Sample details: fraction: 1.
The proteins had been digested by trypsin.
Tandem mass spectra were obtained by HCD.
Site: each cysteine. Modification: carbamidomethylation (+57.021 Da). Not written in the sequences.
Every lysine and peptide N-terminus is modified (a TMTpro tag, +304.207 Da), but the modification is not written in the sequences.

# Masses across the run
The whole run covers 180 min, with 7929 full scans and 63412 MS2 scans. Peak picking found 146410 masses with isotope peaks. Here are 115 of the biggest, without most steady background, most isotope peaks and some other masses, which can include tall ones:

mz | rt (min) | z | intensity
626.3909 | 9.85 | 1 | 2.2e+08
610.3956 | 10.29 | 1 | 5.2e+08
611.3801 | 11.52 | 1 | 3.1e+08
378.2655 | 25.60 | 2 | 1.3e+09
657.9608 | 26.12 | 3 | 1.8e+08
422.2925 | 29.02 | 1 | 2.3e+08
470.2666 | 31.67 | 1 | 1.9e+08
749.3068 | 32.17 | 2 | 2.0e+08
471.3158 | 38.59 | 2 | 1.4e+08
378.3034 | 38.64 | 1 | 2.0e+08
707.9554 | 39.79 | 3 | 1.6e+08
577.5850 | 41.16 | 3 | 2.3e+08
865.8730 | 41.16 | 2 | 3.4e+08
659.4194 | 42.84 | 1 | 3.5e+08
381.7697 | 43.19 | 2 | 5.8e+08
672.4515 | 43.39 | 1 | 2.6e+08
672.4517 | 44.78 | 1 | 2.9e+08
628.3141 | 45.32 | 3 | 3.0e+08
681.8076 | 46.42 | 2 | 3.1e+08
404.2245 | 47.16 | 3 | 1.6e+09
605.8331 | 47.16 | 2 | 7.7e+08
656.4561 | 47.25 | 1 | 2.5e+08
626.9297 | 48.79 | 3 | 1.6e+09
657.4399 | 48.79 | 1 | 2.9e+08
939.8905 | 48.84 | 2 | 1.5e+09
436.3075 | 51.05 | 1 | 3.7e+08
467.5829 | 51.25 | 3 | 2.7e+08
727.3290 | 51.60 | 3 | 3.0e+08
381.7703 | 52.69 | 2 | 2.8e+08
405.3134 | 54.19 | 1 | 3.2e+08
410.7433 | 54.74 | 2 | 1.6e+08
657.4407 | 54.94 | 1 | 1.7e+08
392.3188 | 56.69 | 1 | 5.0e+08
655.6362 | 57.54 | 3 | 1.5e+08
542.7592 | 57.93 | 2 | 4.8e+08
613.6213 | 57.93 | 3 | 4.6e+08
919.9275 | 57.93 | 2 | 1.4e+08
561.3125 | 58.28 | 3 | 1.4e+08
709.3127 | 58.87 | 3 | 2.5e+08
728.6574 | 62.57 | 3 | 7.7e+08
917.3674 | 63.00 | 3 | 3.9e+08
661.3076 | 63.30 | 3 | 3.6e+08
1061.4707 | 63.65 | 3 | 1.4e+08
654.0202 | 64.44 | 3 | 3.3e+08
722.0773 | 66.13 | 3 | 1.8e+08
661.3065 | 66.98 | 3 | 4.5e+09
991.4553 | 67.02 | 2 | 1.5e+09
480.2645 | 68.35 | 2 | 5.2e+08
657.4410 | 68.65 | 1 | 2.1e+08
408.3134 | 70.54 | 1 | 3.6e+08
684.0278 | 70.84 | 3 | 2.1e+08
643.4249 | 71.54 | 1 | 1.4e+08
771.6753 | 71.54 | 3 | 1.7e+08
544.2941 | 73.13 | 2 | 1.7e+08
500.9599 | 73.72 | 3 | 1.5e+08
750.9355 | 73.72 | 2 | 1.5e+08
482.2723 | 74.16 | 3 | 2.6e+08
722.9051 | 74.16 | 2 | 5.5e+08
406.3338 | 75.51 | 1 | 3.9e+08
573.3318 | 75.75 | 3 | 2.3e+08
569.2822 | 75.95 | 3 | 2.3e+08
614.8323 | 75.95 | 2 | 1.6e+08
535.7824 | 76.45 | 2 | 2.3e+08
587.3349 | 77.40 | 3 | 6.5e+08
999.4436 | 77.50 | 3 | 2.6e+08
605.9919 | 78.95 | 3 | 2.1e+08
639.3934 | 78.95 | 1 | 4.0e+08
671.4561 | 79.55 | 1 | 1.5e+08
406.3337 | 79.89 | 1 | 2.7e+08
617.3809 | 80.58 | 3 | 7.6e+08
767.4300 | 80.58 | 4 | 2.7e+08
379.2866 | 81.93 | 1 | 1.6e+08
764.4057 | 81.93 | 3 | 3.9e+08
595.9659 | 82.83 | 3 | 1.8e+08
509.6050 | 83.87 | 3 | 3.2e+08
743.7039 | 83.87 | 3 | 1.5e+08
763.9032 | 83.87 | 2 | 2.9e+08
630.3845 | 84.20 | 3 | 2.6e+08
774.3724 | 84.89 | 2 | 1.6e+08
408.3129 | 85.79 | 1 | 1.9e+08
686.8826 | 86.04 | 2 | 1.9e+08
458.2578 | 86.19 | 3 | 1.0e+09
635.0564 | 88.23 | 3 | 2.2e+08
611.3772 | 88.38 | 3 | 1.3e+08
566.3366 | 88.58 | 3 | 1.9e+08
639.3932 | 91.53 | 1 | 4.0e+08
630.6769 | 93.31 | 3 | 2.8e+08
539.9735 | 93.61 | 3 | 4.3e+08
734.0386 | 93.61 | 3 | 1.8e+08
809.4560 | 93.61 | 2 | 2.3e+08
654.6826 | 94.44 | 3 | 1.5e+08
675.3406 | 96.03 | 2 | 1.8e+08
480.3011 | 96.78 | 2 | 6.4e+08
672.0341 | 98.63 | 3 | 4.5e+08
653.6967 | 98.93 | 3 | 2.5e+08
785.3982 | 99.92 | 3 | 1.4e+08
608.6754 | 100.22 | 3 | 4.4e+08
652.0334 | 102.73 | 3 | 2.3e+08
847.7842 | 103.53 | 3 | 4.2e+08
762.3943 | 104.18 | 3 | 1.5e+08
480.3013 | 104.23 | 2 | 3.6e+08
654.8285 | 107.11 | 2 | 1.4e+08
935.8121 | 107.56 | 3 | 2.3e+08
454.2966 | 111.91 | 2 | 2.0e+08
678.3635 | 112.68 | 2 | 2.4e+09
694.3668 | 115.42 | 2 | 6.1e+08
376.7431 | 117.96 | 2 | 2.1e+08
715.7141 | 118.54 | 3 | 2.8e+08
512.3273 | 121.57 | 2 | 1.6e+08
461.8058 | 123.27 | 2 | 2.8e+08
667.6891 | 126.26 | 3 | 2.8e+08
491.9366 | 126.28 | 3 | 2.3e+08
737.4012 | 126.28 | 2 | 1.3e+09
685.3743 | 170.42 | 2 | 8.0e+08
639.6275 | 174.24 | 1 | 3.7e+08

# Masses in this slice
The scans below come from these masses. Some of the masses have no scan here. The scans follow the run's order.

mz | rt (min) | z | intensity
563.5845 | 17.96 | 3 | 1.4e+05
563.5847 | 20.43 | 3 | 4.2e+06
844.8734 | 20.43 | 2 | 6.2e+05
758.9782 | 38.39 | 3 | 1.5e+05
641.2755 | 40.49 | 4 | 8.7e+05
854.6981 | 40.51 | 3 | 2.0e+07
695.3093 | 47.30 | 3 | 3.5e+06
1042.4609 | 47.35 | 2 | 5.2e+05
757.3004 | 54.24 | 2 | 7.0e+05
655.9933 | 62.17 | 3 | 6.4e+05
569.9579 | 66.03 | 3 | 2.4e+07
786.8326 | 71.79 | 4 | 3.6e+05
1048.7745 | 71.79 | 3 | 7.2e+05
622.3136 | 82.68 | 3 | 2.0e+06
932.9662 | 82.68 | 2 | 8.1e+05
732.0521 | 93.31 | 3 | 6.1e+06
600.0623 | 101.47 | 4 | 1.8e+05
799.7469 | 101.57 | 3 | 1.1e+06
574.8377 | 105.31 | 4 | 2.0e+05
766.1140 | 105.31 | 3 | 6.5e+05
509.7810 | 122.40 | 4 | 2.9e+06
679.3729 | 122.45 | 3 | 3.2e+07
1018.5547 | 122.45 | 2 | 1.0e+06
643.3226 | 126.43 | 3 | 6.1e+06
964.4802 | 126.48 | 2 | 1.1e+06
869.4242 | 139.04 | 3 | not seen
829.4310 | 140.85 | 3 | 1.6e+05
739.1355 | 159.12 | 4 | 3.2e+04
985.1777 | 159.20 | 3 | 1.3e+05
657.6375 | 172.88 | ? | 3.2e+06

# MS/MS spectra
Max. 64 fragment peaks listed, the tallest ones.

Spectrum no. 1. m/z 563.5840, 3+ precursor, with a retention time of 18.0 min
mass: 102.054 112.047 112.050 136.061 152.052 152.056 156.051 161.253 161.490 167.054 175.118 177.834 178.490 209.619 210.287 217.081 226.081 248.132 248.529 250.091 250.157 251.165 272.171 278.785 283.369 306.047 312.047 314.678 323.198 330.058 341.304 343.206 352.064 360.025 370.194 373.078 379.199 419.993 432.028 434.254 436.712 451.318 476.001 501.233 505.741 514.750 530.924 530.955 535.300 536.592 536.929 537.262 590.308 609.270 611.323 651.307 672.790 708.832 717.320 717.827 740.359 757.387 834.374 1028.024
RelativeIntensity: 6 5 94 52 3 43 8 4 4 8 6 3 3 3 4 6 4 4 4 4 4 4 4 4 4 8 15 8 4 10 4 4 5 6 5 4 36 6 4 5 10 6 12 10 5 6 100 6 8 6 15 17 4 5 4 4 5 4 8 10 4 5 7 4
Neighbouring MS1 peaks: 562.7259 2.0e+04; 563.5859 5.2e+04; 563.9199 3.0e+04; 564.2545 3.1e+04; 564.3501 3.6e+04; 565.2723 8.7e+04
What it could be:
1. S[+79.9663]SEEDEERPAR | strong, 90%
2. SS[+79.9663]EEDEERPAR | very weak, 5%
The doubt is over which residue is modified.
Assigned peaks for the leading candidate:
m/z 102.054: E immonium
m/z 175.118: y1
m/z 250.157: y4^2+
m/z 314.678: y5^2+
m/z 343.206: y3
m/z 370.194: y6-H2O^2+
m/z 379.199: y6^2+
m/z 436.712: y7^2+
m/z 501.233: y8^2+
m/z 530.924: precursor-H3PO4^3+
m/z 590.308: b3-H3PO4
m/z 609.270: y10^2+
m/z 611.323: y5-NH3
m/z 708.832: b10-H3PO4^2+
m/z 740.359: y6-NH3
m/z 757.387: y6
m/z 834.374: b5-H3PO4

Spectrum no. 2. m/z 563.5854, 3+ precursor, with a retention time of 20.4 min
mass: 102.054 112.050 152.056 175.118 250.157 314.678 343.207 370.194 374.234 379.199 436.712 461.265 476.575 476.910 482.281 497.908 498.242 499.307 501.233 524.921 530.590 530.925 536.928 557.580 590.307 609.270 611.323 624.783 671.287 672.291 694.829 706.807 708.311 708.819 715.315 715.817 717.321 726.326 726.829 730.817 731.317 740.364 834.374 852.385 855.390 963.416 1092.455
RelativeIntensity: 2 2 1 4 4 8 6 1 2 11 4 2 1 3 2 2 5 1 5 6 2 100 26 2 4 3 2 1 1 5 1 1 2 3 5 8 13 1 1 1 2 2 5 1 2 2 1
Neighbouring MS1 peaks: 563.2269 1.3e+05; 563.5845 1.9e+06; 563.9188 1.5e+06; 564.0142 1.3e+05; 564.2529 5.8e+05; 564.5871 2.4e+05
The same precursor as scan 1, but 2 min later. The peaks in common include that scan's y1, y3, y4^2+, y5^2+, y6^2+, y7^2+, y8^2+ and y10^2+.
What it could be:
1. S[+79.9663]SEEDEERPAR | strong, 95%
Assigned peaks:
m/z 102.054: E immonium
m/z 175.118: y1
m/z 250.157: y4^2+
m/z 314.678: y5^2+
m/z 343.207: y3
m/z 370.194: y6-H2O^2+
m/z 379.199: y6^2+
m/z 436.712: y7^2+
m/z 461.265: b2-H3PO4
m/z 482.281: y4-NH3
m/z 499.307: y4
m/z 501.233: y8^2+
m/z 530.925: precursor-H3PO4^3+
m/z 557.580: precursor-H2O^3+
m/z 590.307: b3-H3PO4
m/z 609.270: y10^2+
m/z 611.323: y5-NH3
m/z 624.783: b8-H3PO4^2+
m/z 740.364: y6-NH3
m/z 834.374: b5-H3PO4
m/z 855.390: y7-NH3
m/z 963.416: b6-H3PO4
m/z 1092.455: b7-H3PO4

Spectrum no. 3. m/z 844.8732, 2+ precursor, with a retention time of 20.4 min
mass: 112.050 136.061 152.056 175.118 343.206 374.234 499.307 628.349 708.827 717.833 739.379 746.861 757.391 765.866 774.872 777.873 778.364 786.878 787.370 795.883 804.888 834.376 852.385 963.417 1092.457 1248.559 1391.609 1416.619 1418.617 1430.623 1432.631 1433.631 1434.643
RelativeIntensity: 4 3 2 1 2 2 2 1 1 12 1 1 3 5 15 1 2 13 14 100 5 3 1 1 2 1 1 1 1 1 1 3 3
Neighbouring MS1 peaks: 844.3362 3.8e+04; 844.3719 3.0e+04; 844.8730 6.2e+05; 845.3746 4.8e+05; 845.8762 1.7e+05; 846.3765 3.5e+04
The same neutral mass as scan 1, at another charge, but 2 min later. The peaks in common include scan 1's y1, y3 and y6.
What it could be:
1. S[+79.9663]SEEDEERPAR | moderate, 80%
2. SS[+79.9663]EEDEERPAR | very weak, 10%
The doubt is over which residue is modified.
Assigned peaks for the leading candidate:
m/z 175.118: y1
m/z 343.206: y3
m/z 499.307: y4
m/z 628.349: y5
m/z 708.827: b10-H3PO4^2+
m/z 739.379: y6-H2O
m/z 757.391: y6
m/z 795.883: precursor-H3PO4^2+
m/z 834.376: b5-H3PO4
m/z 963.417: b6-H3PO4
m/z 1092.457: b7-H3PO4
m/z 1248.559: b8-H3PO4

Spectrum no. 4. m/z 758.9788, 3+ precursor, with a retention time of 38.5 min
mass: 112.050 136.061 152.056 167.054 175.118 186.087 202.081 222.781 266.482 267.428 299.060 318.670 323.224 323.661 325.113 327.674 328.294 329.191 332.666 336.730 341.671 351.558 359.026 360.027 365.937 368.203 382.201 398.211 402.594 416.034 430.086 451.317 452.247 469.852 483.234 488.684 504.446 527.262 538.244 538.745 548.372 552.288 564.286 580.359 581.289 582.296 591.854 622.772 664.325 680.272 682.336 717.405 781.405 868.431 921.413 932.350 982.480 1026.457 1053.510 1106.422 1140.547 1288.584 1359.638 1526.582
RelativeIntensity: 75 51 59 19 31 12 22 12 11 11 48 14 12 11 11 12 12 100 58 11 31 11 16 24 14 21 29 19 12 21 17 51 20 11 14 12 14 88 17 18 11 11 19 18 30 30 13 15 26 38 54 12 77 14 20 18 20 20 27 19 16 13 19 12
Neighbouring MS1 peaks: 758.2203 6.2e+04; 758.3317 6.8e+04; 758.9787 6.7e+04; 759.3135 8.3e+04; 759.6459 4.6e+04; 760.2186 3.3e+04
What it could be:
1. M[+15.9949]ETVSNASSSS[+79.9663]NPSS[+79.9663]PGR | weak, 40%
2. M[+15.9949]ETVSNASSS[+79.9663]SNPSS[+79.9663]PGR | very weak, 35%
3. M[+15.9949]ETVSNASS[+79.9663]SSNPSS[+79.9663]PGR | very weak, 20%
The doubt is over which residue is modified.
Assigned peaks for the leading candidate:
m/z 175.118: y1
m/z 329.191: y3
m/z 398.211: y4-H3PO4
m/z 452.247: b1
m/z 581.289: b2
m/z 582.296: y6-H3PO4
m/z 664.325: b3-H2O
m/z 680.272: y6
m/z 682.336: b3
m/z 717.405: b4-CH4SO
m/z 781.405: b4
m/z 868.431: b5
m/z 982.480: b6
m/z 1053.510: b7
m/z 1140.547: b8

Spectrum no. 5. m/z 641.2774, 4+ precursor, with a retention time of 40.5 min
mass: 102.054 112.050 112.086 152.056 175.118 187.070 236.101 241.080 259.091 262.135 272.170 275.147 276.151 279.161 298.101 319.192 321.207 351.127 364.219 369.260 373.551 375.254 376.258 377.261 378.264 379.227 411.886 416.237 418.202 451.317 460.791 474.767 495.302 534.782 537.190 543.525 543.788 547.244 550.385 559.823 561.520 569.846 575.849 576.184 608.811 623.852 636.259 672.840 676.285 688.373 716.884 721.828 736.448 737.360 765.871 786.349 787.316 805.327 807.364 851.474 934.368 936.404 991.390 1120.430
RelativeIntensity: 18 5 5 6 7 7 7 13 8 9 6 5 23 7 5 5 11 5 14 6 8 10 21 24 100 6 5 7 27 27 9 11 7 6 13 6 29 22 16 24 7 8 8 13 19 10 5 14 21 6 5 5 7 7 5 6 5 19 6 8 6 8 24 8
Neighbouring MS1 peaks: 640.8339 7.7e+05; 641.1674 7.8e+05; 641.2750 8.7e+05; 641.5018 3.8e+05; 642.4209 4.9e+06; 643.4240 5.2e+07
What it could be:
1. KGS[+79.9663]GS[+79.9663]EQEGEEEEGGER | strong, 95%
Assigned peaks:
m/z 102.054: E immonium
m/z 112.086: R-NH3 immonium
m/z 175.118: y1
m/z 369.260: b1^2+
m/z 418.202: y4
m/z 460.791: b4-H3PO4^2+
m/z 547.244: y5
m/z 608.811: b6-H3PO4^2+
m/z 672.840: b7-H3PO4^2+
m/z 676.285: y6
m/z 721.828: b7^2+
m/z 737.360: b8-H3PO4^2+
m/z 765.871: b9-H3PO4^2+
m/z 786.349: b8^2+
m/z 787.316: y7-H2O
m/z 805.327: y7
m/z 934.368: y8
m/z 991.390: y9
m/z 1120.430: y10

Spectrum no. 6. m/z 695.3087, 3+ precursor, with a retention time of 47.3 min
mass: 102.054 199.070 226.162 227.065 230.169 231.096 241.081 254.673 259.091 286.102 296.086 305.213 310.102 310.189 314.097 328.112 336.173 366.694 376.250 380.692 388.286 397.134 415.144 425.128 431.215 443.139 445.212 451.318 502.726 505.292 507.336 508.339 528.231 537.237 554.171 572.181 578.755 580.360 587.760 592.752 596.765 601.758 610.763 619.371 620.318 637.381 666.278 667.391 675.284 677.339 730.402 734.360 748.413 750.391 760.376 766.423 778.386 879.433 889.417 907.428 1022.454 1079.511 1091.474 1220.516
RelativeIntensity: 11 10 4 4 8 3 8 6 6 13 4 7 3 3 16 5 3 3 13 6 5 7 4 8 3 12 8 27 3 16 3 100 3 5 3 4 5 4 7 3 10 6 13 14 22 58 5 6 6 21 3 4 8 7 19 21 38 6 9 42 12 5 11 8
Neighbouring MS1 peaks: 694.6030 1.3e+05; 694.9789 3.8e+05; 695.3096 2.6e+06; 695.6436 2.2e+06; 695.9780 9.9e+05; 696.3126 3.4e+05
What it could be:
1. AEDGTEDS[+79.9663]EEEGK | very strong, 98%
Assigned peaks:
m/z 102.054: E immonium
m/z 226.162: y1^2+
m/z 231.096: TE internal
m/z 241.081: EE-H2O internal
m/z 254.673: y2^2+
m/z 259.091: EE internal
m/z 305.213: whole tag
m/z 310.189: y3-H2O^2+
m/z 376.250: b1
m/z 451.318: y1
m/z 505.292: b2
m/z 508.339: y2
m/z 619.371: y3-H2O
m/z 620.318: b3
m/z 637.381: y3
m/z 677.339: b4
m/z 748.413: y4-H2O
m/z 750.391: a5
m/z 760.376: b5-H2O
m/z 766.423: y4
m/z 778.386: b5
m/z 879.433: a6
m/z 889.417: b6-H2O
m/z 907.428: b6
m/z 1022.454: b7
m/z 1079.511: y7-H3PO4
m/z 1091.474: b8-H3PO4
m/z 1220.516: b9-H3PO4

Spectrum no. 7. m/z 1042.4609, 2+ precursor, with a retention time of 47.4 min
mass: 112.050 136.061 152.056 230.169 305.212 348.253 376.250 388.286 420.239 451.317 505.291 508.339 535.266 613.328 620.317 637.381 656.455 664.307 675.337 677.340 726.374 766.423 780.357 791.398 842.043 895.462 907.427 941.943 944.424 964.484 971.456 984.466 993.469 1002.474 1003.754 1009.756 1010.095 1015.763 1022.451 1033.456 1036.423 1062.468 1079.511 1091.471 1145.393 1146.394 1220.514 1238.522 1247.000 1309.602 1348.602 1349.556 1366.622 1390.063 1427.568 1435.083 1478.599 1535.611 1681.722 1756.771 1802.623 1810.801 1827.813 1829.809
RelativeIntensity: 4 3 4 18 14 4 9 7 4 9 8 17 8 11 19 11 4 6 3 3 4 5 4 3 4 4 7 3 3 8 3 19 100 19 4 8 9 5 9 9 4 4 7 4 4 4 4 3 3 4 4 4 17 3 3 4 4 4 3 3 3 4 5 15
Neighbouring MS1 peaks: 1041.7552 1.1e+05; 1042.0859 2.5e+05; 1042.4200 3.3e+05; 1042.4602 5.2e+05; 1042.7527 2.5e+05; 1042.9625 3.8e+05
Same neutral mass as scan 6, in a different charge state and at about the same time. Shared peaks include scan 6's b3, b4, b6, b7, y1, y2, y3 and y4.
What it could be:
1. AEDGTEDS[+79.9663]EEEGK | very strong, 99%
Assigned peaks:
m/z 305.212: whole tag
m/z 348.253: a1
m/z 376.250: b1
m/z 451.317: y1
m/z 505.291: b2
m/z 508.339: y2
m/z 620.317: b3
m/z 637.381: y3
m/z 677.340: b4
m/z 766.423: y4
m/z 895.462: y5
m/z 907.427: b6
m/z 964.484: y6-H3PO4
m/z 993.469: precursor-H3PO4^2+
m/z 1022.451: b7
m/z 1033.456: precursor-H2O^2+
m/z 1062.468: y6
m/z 1079.511: y7-H3PO4
m/z 1091.471: b8-H3PO4
m/z 1220.514: b9-H3PO4
m/z 1309.602: y9-H3PO4
m/z 1349.556: b10-H3PO4
m/z 1366.622: y10-H3PO4
m/z 1478.599: b11-H3PO4
m/z 1535.611: b12-H3PO4

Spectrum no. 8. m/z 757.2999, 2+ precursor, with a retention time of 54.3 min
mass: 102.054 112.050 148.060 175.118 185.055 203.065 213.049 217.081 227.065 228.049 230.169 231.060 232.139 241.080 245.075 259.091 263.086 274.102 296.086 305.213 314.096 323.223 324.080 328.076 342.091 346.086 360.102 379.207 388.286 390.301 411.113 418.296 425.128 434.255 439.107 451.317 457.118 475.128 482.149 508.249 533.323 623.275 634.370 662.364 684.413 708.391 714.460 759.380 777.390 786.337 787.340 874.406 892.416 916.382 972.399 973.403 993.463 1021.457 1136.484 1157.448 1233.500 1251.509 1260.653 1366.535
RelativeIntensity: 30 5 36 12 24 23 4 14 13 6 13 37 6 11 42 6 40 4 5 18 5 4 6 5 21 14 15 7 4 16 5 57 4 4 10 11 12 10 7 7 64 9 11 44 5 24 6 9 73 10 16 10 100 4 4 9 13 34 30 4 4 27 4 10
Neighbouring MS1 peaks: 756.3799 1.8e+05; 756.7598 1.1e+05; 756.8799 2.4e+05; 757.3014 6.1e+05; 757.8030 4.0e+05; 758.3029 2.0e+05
What it could be:
1. LDEDDEDDDE | very strong, 99%
Assigned peaks:
m/z 102.054: E immonium
m/z 148.060: y1
m/z 203.065: DD-CO internal
m/z 231.060: DD internal
m/z 245.075: y2-H2O
m/z 263.086: y2
m/z 305.213: whole tag
m/z 346.086: DDD internal
m/z 360.102: y3-H2O
m/z 390.301: a1
m/z 418.296: b1
m/z 475.128: y4-H2O
m/z 533.323: b2
m/z 634.370: a3
m/z 662.364: b3
m/z 759.380: b4-H2O
m/z 777.390: b4
m/z 874.406: b5-H2O
m/z 892.416: b5
m/z 993.463: a6
m/z 1021.457: b6
m/z 1136.484: b7
m/z 1233.500: b8-H2O
m/z 1251.509: b8
m/z 1366.535: b9

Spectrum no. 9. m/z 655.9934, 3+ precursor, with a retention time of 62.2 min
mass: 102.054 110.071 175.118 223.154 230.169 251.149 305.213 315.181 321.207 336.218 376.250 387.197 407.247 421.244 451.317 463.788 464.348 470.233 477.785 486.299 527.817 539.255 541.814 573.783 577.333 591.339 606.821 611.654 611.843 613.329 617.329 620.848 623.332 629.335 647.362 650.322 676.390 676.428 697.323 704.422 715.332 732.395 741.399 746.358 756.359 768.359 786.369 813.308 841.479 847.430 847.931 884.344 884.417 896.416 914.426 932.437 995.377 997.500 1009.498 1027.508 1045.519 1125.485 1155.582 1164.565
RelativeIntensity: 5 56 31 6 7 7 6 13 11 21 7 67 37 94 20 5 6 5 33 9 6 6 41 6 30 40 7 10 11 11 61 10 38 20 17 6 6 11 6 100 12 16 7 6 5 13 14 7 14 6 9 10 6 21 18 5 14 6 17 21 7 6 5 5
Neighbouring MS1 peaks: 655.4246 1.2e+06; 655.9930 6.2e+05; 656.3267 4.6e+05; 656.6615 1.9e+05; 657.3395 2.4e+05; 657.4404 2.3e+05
What it could be:
1. ASQLHLQASAST[+79.9663]PDR | strong, 85%
2. ASQLHLQAS[+79.9663]ASTPDR | very weak, 5%
3. ASQLHLQASAS[+79.9663]TPDR | very weak, 5%
The doubt is over which residue is modified.
Assigned peaks for the leading candidate:
m/z 110.071: H immonium
m/z 175.118: y1
m/z 223.154: LH-CO internal
m/z 251.149: LH internal
m/z 305.213: whole tag
m/z 376.250: b1
m/z 387.197: y3
m/z 421.244: b5^2+
m/z 470.233: y4-H3PO4
m/z 477.785: b6^2+
m/z 541.814: b7^2+
m/z 577.333: b8^2+
m/z 591.339: b3
m/z 611.843: b9-H2O^2+
m/z 620.848: b9^2+
m/z 623.332: precursor-H3PO4^3+
m/z 647.362: b10-H2O^2+
m/z 650.322: precursor-NH3^3+
m/z 676.428: a4
m/z 704.422: b4
m/z 715.332: y7-H3PO4
m/z 741.399: b12-H3PO4^2+
m/z 786.369: y8-H3PO4
m/z 813.308: y7
m/z 841.479: b5
m/z 884.344: y8
m/z 914.426: y9-H3PO4
m/z 995.377: y9-NH3
m/z 1027.508: y10-H3PO4
m/z 1125.485: y10
m/z 1164.565: y11-H3PO4

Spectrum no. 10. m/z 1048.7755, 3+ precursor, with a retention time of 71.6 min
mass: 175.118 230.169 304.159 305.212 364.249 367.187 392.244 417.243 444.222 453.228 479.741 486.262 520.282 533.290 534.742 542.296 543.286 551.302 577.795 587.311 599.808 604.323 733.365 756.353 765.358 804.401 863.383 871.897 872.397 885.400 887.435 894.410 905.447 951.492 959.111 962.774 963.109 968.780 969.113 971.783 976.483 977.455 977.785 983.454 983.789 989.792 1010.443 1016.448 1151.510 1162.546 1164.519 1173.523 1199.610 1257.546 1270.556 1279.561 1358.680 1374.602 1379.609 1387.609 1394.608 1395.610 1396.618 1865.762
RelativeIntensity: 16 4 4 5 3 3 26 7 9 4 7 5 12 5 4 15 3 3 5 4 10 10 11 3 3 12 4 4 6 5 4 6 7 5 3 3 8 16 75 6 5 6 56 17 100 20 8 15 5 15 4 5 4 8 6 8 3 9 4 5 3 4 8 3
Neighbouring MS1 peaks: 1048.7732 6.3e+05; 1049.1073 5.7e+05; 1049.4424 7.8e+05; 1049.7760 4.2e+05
What it could be:
1. SPDEATAADQESEDDLS[+79.9663]ASRTS[+79.9663]LER | very weak, 35%
2. SPDEATAADQESEDDLSAS[+79.9663]RTS[+79.9663]LER | very weak, 35%
3. SPDEATAADQES[+79.9663]EDDLSASRTS[+79.9663]LER | very weak, 20%
The doubt is over which residue is modified.
Assigned peaks for the leading candidate:
m/z 175.118: y1
m/z 304.159: y2
m/z 305.212: whole tag
m/z 364.249: a1
m/z 392.244: b1
m/z 417.243: y3
m/z 486.262: y4-H3PO4
m/z 534.742: y9-H3PO4^2+
m/z 587.311: y5-H3PO4
m/z 604.323: b3
m/z 733.365: b4
m/z 804.401: b5
m/z 887.435: b6-H2O
m/z 905.447: b6
m/z 976.483: b7
m/z 1162.546: b9
m/z 1865.762: b15

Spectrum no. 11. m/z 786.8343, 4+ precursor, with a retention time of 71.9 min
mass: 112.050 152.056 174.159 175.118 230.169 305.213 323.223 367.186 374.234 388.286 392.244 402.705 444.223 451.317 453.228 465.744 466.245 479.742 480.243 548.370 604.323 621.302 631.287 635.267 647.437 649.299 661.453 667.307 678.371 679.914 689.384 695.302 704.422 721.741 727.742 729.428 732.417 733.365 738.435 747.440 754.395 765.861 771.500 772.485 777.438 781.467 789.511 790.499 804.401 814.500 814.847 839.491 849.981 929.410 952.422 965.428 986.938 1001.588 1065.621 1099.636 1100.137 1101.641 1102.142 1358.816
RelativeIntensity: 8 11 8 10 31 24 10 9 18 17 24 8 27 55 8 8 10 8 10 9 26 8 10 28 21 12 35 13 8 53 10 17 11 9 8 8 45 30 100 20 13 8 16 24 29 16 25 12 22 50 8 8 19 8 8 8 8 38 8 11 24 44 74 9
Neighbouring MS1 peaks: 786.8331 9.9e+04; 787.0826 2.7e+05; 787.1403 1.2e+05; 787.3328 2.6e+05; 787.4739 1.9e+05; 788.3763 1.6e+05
What it could be:
1. SPDEAT[+79.9663]AADQES[+79.9663]EDDLSASRTSLER | very weak, 30%
2. SPDEAT[+79.9663]AADQESEDDLS[+79.9663]ASRTSLER | very weak, 10%
3. SPDEAT[+79.9663]AADQESEDDLSAS[+79.9663]RTSLER | very weak, 5%
The doubt is over which residue is modified.
Assigned peaks for the leading candidate:
m/z 175.118: y1
m/z 305.213: whole tag
m/z 392.244: b1
m/z 604.323: b3
m/z 733.365: b4
m/z 804.401: b5
m/z 814.847: y14-NH3^2+

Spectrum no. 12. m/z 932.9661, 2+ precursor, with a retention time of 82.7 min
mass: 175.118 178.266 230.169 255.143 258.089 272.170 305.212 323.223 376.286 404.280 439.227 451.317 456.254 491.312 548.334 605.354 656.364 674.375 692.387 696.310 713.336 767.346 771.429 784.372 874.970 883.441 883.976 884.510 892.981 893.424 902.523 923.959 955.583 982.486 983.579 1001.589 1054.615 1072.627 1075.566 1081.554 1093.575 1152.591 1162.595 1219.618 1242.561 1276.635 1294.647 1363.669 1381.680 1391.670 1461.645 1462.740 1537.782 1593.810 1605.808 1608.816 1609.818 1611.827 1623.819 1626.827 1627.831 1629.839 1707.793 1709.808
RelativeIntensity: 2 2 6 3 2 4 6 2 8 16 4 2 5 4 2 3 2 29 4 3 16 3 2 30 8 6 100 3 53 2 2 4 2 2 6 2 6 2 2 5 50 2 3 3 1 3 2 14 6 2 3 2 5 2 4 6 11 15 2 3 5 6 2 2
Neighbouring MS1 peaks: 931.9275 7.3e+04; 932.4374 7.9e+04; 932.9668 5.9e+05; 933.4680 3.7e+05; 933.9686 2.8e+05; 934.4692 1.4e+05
What it could be:
1. VSGGS[+79.9663]PLVAPCPSPR | very strong, 99%
Assigned peaks:
m/z 175.118: y1
m/z 255.143: y2-NH3
m/z 258.089: PC internal
m/z 272.170: y2
m/z 305.212: whole tag
m/z 376.286: a1
m/z 404.280: b1
m/z 439.227: y4-NH3
m/z 456.254: y4
m/z 491.312: b2
m/z 548.334: b3
m/z 605.354: b4
m/z 674.375: b5-H3PO4
m/z 696.310: y6-NH3
m/z 713.336: y6
m/z 767.346: y7-NH3
m/z 771.429: b6-H3PO4
m/z 784.372: y7
m/z 883.441: y8
m/z 883.976: precursor-H3PO4^2+
m/z 884.510: b7-H3PO4
m/z 923.959: precursor-H2O^2+
m/z 982.486: b7
m/z 983.579: b8-H3PO4
m/z 1054.615: b9-H3PO4
m/z 1075.566: y10-H2O
m/z 1081.554: b8
m/z 1093.575: y10
m/z 1152.591: b9
m/z 1162.595: y11-H3PO4
m/z 1219.618: y12-H3PO4
m/z 1242.561: y11-H2O
m/z 1276.635: y13-H3PO4
m/z 1363.669: y14-H3PO4
m/z 1391.670: b11-H2O
m/z 1461.645: y14

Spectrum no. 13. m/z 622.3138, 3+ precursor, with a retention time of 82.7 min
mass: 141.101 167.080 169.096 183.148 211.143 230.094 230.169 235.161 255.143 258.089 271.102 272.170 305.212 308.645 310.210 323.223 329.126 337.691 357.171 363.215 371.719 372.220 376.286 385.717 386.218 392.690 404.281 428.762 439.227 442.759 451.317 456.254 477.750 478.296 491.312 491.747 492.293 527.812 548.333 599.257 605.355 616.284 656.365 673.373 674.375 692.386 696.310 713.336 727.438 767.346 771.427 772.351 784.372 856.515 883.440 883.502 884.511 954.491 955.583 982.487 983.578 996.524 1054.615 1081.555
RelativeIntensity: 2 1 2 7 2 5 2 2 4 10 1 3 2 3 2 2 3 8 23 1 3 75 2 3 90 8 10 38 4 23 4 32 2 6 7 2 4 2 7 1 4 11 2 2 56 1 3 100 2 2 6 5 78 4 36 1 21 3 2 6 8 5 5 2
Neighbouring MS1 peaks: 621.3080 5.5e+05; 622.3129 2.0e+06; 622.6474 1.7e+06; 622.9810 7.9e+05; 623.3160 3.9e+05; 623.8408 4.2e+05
The same neutral mass as scan 12, at another charge and at about the same time. The peaks in common include scan 12's b4, b7, b8, y2, y4, y6, y7 and y8.
What it could be:
1. VSGGS[+79.9663]PLVAPCPSPR | very strong, 99%
Assigned peaks:
m/z 141.101: AP-CO internal
m/z 169.096: AP internal
m/z 183.148: PL-CO internal
m/z 211.143: PL internal
m/z 230.094: PC-CO internal
m/z 255.143: y2-NH3
m/z 258.089: PC internal
m/z 272.170: y2
m/z 305.212: whole tag
m/z 308.645: y5^2+
m/z 310.210: PLV internal
m/z 329.126: APC internal
m/z 357.171: y6^2+
m/z 376.286: a1
m/z 392.690: y7^2+
m/z 404.281: b1
m/z 439.227: y4-NH3
m/z 456.254: y4
m/z 478.296: PLVAP internal
m/z 491.312: b2
m/z 548.333: b3
m/z 599.257: y5-NH3
m/z 605.355: b4
m/z 616.284: y5
m/z 674.375: b5-H3PO4
m/z 696.310: y6-NH3
m/z 713.336: y6
m/z 767.346: y7-NH3
m/z 771.427: b6-H3PO4
m/z 772.351: b5
m/z 784.372: y7
m/z 883.440: y8
m/z 884.511: b7-H3PO4
m/z 954.491: a7
m/z 982.487: b7
m/z 983.578: b8-H3PO4
m/z 996.524: y9
m/z 1054.615: b9-H3PO4
m/z 1081.555: b8

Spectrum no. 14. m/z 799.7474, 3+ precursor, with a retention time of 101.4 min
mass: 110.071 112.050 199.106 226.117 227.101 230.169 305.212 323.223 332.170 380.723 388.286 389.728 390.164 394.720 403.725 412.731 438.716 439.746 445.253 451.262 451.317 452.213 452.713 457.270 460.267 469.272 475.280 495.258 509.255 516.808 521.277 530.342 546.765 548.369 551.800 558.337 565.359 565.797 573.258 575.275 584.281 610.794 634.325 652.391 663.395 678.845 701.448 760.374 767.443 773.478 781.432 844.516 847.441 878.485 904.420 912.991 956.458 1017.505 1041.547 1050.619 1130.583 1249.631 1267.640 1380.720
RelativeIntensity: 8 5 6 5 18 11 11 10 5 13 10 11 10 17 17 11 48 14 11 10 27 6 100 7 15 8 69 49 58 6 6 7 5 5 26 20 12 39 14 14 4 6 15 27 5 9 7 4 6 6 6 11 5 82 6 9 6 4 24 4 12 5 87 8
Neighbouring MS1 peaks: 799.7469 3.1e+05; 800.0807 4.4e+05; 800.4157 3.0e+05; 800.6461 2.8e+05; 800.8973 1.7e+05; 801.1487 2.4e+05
What it could be:
1. ST[+79.9663]PPHLIPEYPESNK | weak, 55%
2. S[+79.9663]TPPHLIPEYPESNK | weak, 45%
The doubt is over which residue is modified.
Assigned peaks for the leading candidate:
m/z 110.071: H immonium
m/z 199.106: PE-CO internal
m/z 227.101: PE internal
m/z 305.212: whole tag
m/z 332.170: PPH internal
m/z 390.164: PEY internal
m/z 403.725: b5-H3PO4^2+
m/z 439.746: y5^2+
m/z 445.253: PPHL internal
m/z 451.317: y1
m/z 452.713: b5^2+
m/z 460.267: b6-H3PO4^2+
m/z 475.280: b2-H3PO4
m/z 509.255: b6^2+
m/z 516.808: b7-H3PO4^2+
m/z 521.277: y6^2+
m/z 558.337: PPHLI internal
m/z 565.359: y2
m/z 565.797: b7^2+
m/z 573.258: b2
m/z 634.325: y8^2+
m/z 652.391: y3
m/z 678.845: b9^2+
m/z 760.374: b10^2+
m/z 781.432: y4
m/z 878.485: y5
m/z 904.420: b5
m/z 912.991: y13^2+
m/z 1017.505: b6
m/z 1041.547: y6
m/z 1130.583: b7
m/z 1249.631: y8-H2O
m/z 1267.640: y8
m/z 1380.720: y9

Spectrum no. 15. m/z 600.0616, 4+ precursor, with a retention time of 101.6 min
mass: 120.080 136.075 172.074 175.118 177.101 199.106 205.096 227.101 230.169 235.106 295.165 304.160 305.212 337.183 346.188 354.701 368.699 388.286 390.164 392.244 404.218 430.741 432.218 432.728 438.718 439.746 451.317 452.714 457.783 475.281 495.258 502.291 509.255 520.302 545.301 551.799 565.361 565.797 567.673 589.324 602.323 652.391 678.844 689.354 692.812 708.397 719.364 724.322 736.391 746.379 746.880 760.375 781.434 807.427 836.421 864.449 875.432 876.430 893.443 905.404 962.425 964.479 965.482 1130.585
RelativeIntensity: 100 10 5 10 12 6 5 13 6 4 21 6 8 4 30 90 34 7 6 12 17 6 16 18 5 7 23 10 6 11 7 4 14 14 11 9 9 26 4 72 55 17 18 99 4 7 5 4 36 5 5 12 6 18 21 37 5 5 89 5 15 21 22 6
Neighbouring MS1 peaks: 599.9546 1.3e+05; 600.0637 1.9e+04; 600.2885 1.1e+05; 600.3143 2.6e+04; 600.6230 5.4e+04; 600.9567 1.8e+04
What it could be:
1. ST[+79.9663]PPHLIPEYPESNK | strong, 95%
Assigned peaks:
m/z 136.075: Y immonium
m/z 305.212: whole tag
m/z 392.244: b1
m/z 430.741: y5-H2O^2+
m/z 439.746: y5^2+
m/z 451.317: y1
m/z 452.714: b5^2+
m/z 475.281: b2-H3PO4
m/z 509.255: b6^2+
m/z 565.361: y2
m/z 565.797: b7^2+
m/z 652.391: y3
m/z 678.844: b9^2+
m/z 760.375: b10^2+
m/z 781.434: y4
m/z 807.427: y11-NH3^2+
m/z 1130.585: b7

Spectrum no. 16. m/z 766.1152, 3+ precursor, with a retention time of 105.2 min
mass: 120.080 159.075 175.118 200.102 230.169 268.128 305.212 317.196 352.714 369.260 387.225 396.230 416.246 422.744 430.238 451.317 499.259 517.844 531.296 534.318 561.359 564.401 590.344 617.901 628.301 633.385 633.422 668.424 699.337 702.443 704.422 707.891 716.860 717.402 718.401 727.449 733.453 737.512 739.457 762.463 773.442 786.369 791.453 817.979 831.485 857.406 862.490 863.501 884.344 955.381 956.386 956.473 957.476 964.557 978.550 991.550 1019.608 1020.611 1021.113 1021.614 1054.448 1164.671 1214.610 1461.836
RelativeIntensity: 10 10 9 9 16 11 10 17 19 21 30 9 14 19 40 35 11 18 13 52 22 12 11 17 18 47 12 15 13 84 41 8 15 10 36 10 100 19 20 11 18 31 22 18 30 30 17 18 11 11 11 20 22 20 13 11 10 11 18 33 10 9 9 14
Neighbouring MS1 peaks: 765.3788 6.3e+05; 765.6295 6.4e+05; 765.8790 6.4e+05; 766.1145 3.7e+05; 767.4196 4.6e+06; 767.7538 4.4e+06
What it could be:
1. KPSISITTES[+79.9663]LK | strong, 95%
Assigned peaks:
m/z 305.212: whole tag
m/z 369.260: b1^2+
m/z 451.317: y1
m/z 517.844: b4^2+
m/z 561.359: b5^2+
m/z 564.401: y2
m/z 617.901: b6^2+
m/z 633.422: y3-H3PO4
m/z 668.424: b7^2+
m/z 733.453: precursor-H3PO4^3+
m/z 737.512: b1
m/z 762.463: y4-H3PO4
m/z 817.979: b10-H3PO4^2+
m/z 964.557: y6-H3PO4
m/z 1164.671: y8-H3PO4
m/z 1461.836: y11-H3PO4

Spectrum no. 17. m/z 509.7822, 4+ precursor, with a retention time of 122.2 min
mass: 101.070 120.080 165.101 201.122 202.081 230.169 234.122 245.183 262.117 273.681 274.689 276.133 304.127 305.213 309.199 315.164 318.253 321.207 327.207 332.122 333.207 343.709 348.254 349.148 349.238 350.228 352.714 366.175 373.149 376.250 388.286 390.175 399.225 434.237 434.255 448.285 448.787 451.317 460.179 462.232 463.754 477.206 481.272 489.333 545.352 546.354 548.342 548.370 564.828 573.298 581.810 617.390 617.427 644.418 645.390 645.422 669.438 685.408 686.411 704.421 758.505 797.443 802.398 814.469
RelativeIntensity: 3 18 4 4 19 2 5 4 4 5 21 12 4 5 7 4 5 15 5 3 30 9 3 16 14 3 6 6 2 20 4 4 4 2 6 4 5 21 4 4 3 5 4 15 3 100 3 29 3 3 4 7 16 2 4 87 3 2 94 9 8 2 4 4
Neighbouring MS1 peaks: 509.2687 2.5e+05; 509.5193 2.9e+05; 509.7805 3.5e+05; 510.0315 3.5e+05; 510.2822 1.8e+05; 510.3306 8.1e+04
What it could be:
1. ALGVISNFQSS[+79.9663]PK | very strong, 98%
Assigned peaks:
m/z 101.070: Q immonium
m/z 120.080: F immonium
m/z 201.122: IS internal
m/z 202.081: SN internal
m/z 234.122: NF-CO internal
m/z 262.117: NF internal
m/z 274.689: y2^2+
m/z 276.133: FQ internal
m/z 305.213: whole tag
m/z 309.199: y3-H3PO4^2+
m/z 315.164: ISN internal
m/z 348.254: a1
m/z 349.148: SNF internal
m/z 352.714: y4-H3PO4^2+
m/z 376.250: b1
m/z 390.175: NFQ internal
m/z 451.317: y1
m/z 462.232: ISNF internal
m/z 477.206: SNFQ internal
m/z 489.333: b2
m/z 546.354: b3
m/z 548.370: y2
m/z 617.390: y3-H3PO4
m/z 617.427: a4
m/z 645.422: b4
m/z 704.421: y4-H3PO4
m/z 758.505: b5
m/z 802.398: y4

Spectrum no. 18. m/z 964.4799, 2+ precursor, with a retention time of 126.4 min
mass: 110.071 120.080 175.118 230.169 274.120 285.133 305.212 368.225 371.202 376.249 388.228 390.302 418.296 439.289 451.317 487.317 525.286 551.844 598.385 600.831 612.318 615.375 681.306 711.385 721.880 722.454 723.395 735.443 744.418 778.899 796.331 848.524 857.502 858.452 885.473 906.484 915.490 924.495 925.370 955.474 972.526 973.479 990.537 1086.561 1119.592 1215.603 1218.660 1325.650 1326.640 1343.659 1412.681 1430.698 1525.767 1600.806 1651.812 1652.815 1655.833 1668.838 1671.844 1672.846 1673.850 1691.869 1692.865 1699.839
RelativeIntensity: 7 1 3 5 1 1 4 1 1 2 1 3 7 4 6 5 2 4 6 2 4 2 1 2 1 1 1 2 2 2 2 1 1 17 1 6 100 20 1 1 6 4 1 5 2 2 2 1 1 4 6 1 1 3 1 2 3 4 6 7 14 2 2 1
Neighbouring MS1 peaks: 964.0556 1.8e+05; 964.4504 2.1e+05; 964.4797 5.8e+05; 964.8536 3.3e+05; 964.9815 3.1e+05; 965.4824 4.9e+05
What it could be:
1. LS[+79.9663]QELDFVSHNVR | very strong, 99%
Assigned peaks:
m/z 110.071: H immonium
m/z 120.080: F immonium
m/z 175.118: y1
m/z 305.212: whole tag
m/z 371.202: y3-NH3
m/z 388.228: y3
m/z 390.302: a1
m/z 418.296: b1
m/z 487.317: b2-H3PO4
m/z 525.286: y4
m/z 612.318: y5
m/z 615.375: b3-H3PO4
m/z 711.385: y6
m/z 721.880: b10-H3PO4^2+
m/z 744.418: b4-H3PO4
m/z 778.899: b11-H3PO4^2+
m/z 857.502: b5-H3PO4
m/z 858.452: y7
m/z 915.490: precursor-H3PO4^2+
m/z 955.474: b5
m/z 972.526: b6-H3PO4
m/z 973.479: y8
m/z 1086.561: y9
m/z 1119.592: b7-H3PO4
m/z 1215.603: y10
m/z 1218.660: b8-H3PO4
m/z 1325.650: y11-H2O
m/z 1326.640: y11-NH3
m/z 1343.659: y11
m/z 1412.681: y12-H3PO4

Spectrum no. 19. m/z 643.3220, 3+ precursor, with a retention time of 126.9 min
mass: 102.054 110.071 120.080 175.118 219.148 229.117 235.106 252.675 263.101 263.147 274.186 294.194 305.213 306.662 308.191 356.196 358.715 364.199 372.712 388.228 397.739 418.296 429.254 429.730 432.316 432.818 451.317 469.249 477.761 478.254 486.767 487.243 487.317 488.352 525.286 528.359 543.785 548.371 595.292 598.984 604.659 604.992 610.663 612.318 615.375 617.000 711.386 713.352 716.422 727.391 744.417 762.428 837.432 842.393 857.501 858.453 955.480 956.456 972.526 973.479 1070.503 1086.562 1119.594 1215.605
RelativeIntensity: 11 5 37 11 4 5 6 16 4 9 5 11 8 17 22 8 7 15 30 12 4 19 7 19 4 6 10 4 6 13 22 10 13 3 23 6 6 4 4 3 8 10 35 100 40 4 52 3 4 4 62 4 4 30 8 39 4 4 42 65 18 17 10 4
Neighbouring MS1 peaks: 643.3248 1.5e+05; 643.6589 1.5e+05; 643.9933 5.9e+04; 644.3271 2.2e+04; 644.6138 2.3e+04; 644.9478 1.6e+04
The same neutral mass as scan 18, in a different charge state. Recurring here: that scan's y3, y4, y5, y6, y7, y8, y9 and y10.
What it could be:
1. LS[+79.9663]QELDFVSHNVR | very strong, 98%
Assigned peaks:
m/z 102.054: E immonium
m/z 110.071: H immonium
m/z 120.080: F immonium
m/z 175.118: y1
m/z 229.117: LD internal
m/z 235.106: DF-CO internal
m/z 263.101: DF internal
m/z 263.147: y4^2+
m/z 274.186: y2
m/z 305.213: whole tag
m/z 306.662: y5^2+
m/z 356.196: y6^2+
m/z 388.228: y3
m/z 418.296: b1
m/z 429.730: y7^2+
m/z 487.243: y8^2+
m/z 487.317: b2-H3PO4
m/z 525.286: y4
m/z 543.785: y9^2+
m/z 595.292: y5-NH3
m/z 610.663: precursor-H3PO4^3+
m/z 612.318: y5
m/z 615.375: b3-H3PO4
m/z 711.386: y6
m/z 713.352: b3
m/z 744.417: b4-H3PO4
m/z 842.393: b4
m/z 857.501: b5-H3PO4
m/z 858.453: y7
m/z 955.480: b5
m/z 956.456: y8-NH3
m/z 972.526: b6-H3PO4
m/z 973.479: y8
m/z 1070.503: b6
m/z 1086.562: y9
m/z 1119.594: b7-H3PO4
m/z 1215.605: y10

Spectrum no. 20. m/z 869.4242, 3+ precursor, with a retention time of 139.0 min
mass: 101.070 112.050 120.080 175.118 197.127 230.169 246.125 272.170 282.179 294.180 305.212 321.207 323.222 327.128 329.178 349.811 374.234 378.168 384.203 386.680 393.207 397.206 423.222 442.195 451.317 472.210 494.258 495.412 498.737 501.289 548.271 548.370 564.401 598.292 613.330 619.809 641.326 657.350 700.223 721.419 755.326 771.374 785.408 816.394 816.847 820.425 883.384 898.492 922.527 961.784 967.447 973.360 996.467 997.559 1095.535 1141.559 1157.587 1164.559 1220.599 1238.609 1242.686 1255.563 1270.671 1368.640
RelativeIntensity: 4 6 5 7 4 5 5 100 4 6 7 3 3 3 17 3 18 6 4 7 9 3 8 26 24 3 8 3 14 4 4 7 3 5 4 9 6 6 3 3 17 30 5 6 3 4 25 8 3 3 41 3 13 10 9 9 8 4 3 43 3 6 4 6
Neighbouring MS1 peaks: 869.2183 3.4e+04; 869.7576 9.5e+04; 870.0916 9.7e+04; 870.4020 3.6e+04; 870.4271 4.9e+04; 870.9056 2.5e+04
What it could be:
1. S[+79.9663]PGEQLVCLPPVEAFPNDPR | very strong, 99%
Assigned peaks:
m/z 101.070: Q immonium
m/z 120.080: F immonium
m/z 175.118: y1
m/z 197.127: PV internal
m/z 272.170: y2
m/z 294.180: PPV internal
m/z 305.212: whole tag
m/z 327.128: PND internal
m/z 397.206: PVEA internal
m/z 423.222: PPVE internal
m/z 472.210: b1
m/z 494.258: PPVEA internal
m/z 598.292: y5
m/z 619.809: y11^2+
m/z 641.326: PPVEAF internal
m/z 657.350: b4-H3PO4
m/z 755.326: b4
m/z 785.408: b5-H3PO4
m/z 816.394: y7
m/z 883.384: b5
m/z 898.492: b6-H3PO4
m/z 996.467: b6
m/z 997.559: b7-H3PO4
m/z 1095.535: b7
m/z 1141.559: y10
m/z 1157.587: b8-H3PO4
m/z 1220.599: y11-H2O
m/z 1238.609: y11
m/z 1255.563: b8
m/z 1270.671: b9-H3PO4
m/z 1368.640: b9

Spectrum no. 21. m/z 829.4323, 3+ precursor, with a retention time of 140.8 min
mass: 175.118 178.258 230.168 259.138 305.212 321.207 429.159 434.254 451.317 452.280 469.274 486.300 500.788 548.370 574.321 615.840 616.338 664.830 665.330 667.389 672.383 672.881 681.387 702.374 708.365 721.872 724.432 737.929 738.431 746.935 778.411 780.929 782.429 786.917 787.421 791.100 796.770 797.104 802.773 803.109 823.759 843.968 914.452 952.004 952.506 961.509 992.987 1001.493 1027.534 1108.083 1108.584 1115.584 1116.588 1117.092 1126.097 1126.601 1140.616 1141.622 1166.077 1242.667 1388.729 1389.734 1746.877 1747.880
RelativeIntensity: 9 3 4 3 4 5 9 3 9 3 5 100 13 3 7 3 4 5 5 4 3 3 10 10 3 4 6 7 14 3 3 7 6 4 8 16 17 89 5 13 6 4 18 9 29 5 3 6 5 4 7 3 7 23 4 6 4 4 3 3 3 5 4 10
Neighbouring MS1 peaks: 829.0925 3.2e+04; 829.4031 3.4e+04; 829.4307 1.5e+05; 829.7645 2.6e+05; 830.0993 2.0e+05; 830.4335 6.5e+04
What it could be:
1. EVLRES[+79.9663]FTLLPDTDPLTR | strong, 95%
Assigned peaks:
m/z 175.118: y1
m/z 259.138: y2-NH3
m/z 305.212: whole tag
m/z 429.159: PDTD internal
m/z 434.254: b1
m/z 469.274: y4-NH3
m/z 486.300: y4
m/z 500.788: b6-H3PO4^2+
m/z 574.321: b7-H3PO4^2+
m/z 664.830: b8-H2O^2+
m/z 665.330: b8-H2O^2+ isotope
m/z 681.387: b9-H3PO4^2+
m/z 702.374: y6
m/z 737.929: b10-H3PO4^2+
m/z 786.917: b10^2+
m/z 796.770: precursor-H3PO4^3+
m/z 823.759: precursor-NH3^3+
m/z 843.968: b12-H3PO4^2+
m/z 914.452: y8
m/z 952.004: b14-H3PO4^2+
m/z 1027.534: y9
m/z 1140.616: y10
m/z 1141.622: y10 isotope
m/z 1388.729: y12
m/z 1389.734: y12 isotope

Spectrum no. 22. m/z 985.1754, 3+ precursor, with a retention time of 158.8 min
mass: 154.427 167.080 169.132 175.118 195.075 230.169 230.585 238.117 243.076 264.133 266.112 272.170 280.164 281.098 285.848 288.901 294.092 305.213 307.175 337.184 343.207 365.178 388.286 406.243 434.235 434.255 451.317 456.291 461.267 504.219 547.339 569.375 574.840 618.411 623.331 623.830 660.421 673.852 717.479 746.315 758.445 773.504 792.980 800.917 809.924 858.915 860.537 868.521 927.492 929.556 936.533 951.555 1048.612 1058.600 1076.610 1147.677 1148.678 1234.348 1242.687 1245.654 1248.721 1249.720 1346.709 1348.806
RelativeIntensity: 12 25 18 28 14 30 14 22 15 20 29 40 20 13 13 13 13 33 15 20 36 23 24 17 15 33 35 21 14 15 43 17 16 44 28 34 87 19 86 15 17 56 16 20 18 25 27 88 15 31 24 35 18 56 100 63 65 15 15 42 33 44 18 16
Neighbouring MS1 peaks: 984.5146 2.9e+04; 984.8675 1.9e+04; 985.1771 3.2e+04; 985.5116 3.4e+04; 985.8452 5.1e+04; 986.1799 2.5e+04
What it could be:
1. ELILSSEPS[+79.9663]PAVTPVT[+79.9663]PTTLIAPR | strong, 95%
Assigned peaks:
m/z 175.118: y1
m/z 272.170: y2
m/z 305.213: whole tag
m/z 343.207: y3
m/z 434.255: b1
m/z 456.291: y4
m/z 547.339: b2
m/z 569.375: y5
m/z 623.331: y11^2+
m/z 623.830: y11^2+ isotope
m/z 660.421: b3
m/z 673.852: y12^2+
m/z 758.445: y15-H3PO4^2+
m/z 773.504: b4
m/z 860.537: b5
m/z 868.521: y8
m/z 929.556: b6-H2O
m/z 951.555: y9-H3PO4
m/z 1048.612: a7
m/z 1058.600: b7-H2O
m/z 1076.610: b7
m/z 1147.677: y11-H3PO4
m/z 1148.678: y11-H3PO4 isotope
m/z 1242.687: b9-H3PO4
m/z 1245.654: y11
m/z 1248.721: y12-H3PO4
m/z 1249.720: y12-H3PO4 isotope
m/z 1346.709: y12

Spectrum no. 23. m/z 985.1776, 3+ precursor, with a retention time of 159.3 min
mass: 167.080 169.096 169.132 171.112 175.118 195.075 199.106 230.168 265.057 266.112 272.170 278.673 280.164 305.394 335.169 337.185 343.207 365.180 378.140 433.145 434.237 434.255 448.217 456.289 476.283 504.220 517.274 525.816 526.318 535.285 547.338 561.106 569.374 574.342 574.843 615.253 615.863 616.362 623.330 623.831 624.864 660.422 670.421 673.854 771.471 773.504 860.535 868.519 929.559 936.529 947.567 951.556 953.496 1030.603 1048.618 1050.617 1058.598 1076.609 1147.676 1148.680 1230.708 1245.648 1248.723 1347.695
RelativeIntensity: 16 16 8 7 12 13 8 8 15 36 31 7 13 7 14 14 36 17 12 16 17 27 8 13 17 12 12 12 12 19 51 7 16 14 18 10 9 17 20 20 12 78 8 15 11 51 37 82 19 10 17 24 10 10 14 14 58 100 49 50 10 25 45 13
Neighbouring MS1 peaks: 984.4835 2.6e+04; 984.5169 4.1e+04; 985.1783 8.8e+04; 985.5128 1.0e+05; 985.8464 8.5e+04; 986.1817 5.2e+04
The same precursor as scan 22. The peaks in common include scan 22's y2, y3, y4, y5, y8, y11, y11^2+ and y12^2+.
What it could be:
1. ELILSSEPS[+79.9663]PAVTPVT[+79.9663]PTTLIAPR | strong, 95%
Assigned peaks:
m/z 169.096: PA internal
m/z 171.112: AV internal
m/z 175.118: y1
m/z 199.106: TP internal
m/z 265.057: PS[+79.9663] internal
m/z 272.170: y2
m/z 343.207: y3
m/z 378.140: PVT[+79.9663] internal
m/z 433.145: PS[+79.9663]PA internal
m/z 434.255: b1
m/z 456.289: y4
m/z 476.283: y9-H3PO4^2+
m/z 525.816: y10-H3PO4^2+
m/z 526.318: PTTLI internal
m/z 547.338: b2
m/z 569.374: y5
m/z 574.342: y11-H3PO4^2+
m/z 574.843: y11-H3PO4^2+ isotope
m/z 623.330: y11^2+
m/z 623.831: y11^2+ isotope
m/z 624.864: y12-H3PO4^2+
m/z 660.422: b3
m/z 670.421: y6
m/z 673.854: y12^2+
m/z 771.471: y7
m/z 773.504: b4
m/z 860.535: b5
m/z 868.519: y8
m/z 929.559: b6-H2O
m/z 947.567: b6
m/z 951.556: y9-H3PO4
m/z 1048.618: a7
m/z 1050.617: y10-H3PO4
m/z 1058.598: b7-H2O
m/z 1076.609: b7
m/z 1147.676: y11-H3PO4
m/z 1148.680: y11-H3PO4 isotope
m/z 1245.648: y11
m/z 1248.723: y12-H3PO4

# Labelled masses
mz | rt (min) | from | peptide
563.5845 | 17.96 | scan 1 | S[+79.9663]SEEDEERPAR (site uncertain)
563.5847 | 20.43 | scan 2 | S[+79.9663]SEEDEERPAR
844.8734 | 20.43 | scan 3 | S[+79.9663]SEEDEERPAR (site uncertain)
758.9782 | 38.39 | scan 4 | M[+15.9949]ETVSNASSSS[+79.9663]NPSS[+79.9663]PGR (site uncertain)
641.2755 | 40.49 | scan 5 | KGS[+79.9663]GS[+79.9663]EQEGEEEEGGER
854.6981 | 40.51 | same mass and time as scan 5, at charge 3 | KGS[+79.9663]GS[+79.9663]EQEGEEEEGGER
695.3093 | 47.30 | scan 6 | AEDGTEDS[+79.9663]EEEGK
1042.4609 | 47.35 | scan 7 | AEDGTEDS[+79.9663]EEEGK
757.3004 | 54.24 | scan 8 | LDEDDEDDDE
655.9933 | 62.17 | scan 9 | ASQLHLQASAST[+79.9663]PDR (site uncertain)
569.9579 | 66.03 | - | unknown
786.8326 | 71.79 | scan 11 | SPDEAT[+79.9663]AADQES[+79.9663]EDDLSASRTSLER (only a guess)
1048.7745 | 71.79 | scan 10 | SPDEATAADQESEDDLS[+79.9663]ASRTS[+79.9663]LER (site uncertain)
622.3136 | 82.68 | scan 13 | VSGGS[+79.9663]PLVAPCPSPR
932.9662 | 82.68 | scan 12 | VSGGS[+79.9663]PLVAPCPSPR
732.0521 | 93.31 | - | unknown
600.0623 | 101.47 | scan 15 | ST[+79.9663]PPHLIPEYPESNK
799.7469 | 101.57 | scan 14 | ST[+79.9663]PPHLIPEYPESNK (site uncertain)
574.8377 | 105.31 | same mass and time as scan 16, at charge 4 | KPSISITTES[+79.9663]LK
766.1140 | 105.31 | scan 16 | KPSISITTES[+79.9663]LK
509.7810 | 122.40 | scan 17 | ALGVISNFQSS[+79.9663]PK
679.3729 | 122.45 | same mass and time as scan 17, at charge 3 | ALGVISNFQSS[+79.9663]PK
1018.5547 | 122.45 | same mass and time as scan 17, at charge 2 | ALGVISNFQSS[+79.9663]PK
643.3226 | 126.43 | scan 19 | LS[+79.9663]QELDFVSHNVR
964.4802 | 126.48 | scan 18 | LS[+79.9663]QELDFVSHNVR
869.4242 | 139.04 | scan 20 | S[+79.9663]PGEQLVCLPPVEAFPNDPR
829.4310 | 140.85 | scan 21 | EVLRES[+79.9663]FTLLPDTDPLTR
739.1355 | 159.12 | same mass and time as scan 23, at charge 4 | ELILSSEPS[+79.9663]PAVTPVT[+79.9663]PTTLIAPR
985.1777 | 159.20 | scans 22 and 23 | ELILSSEPS[+79.9663]PAVTPVT[+79.9663]PTTLIAPR
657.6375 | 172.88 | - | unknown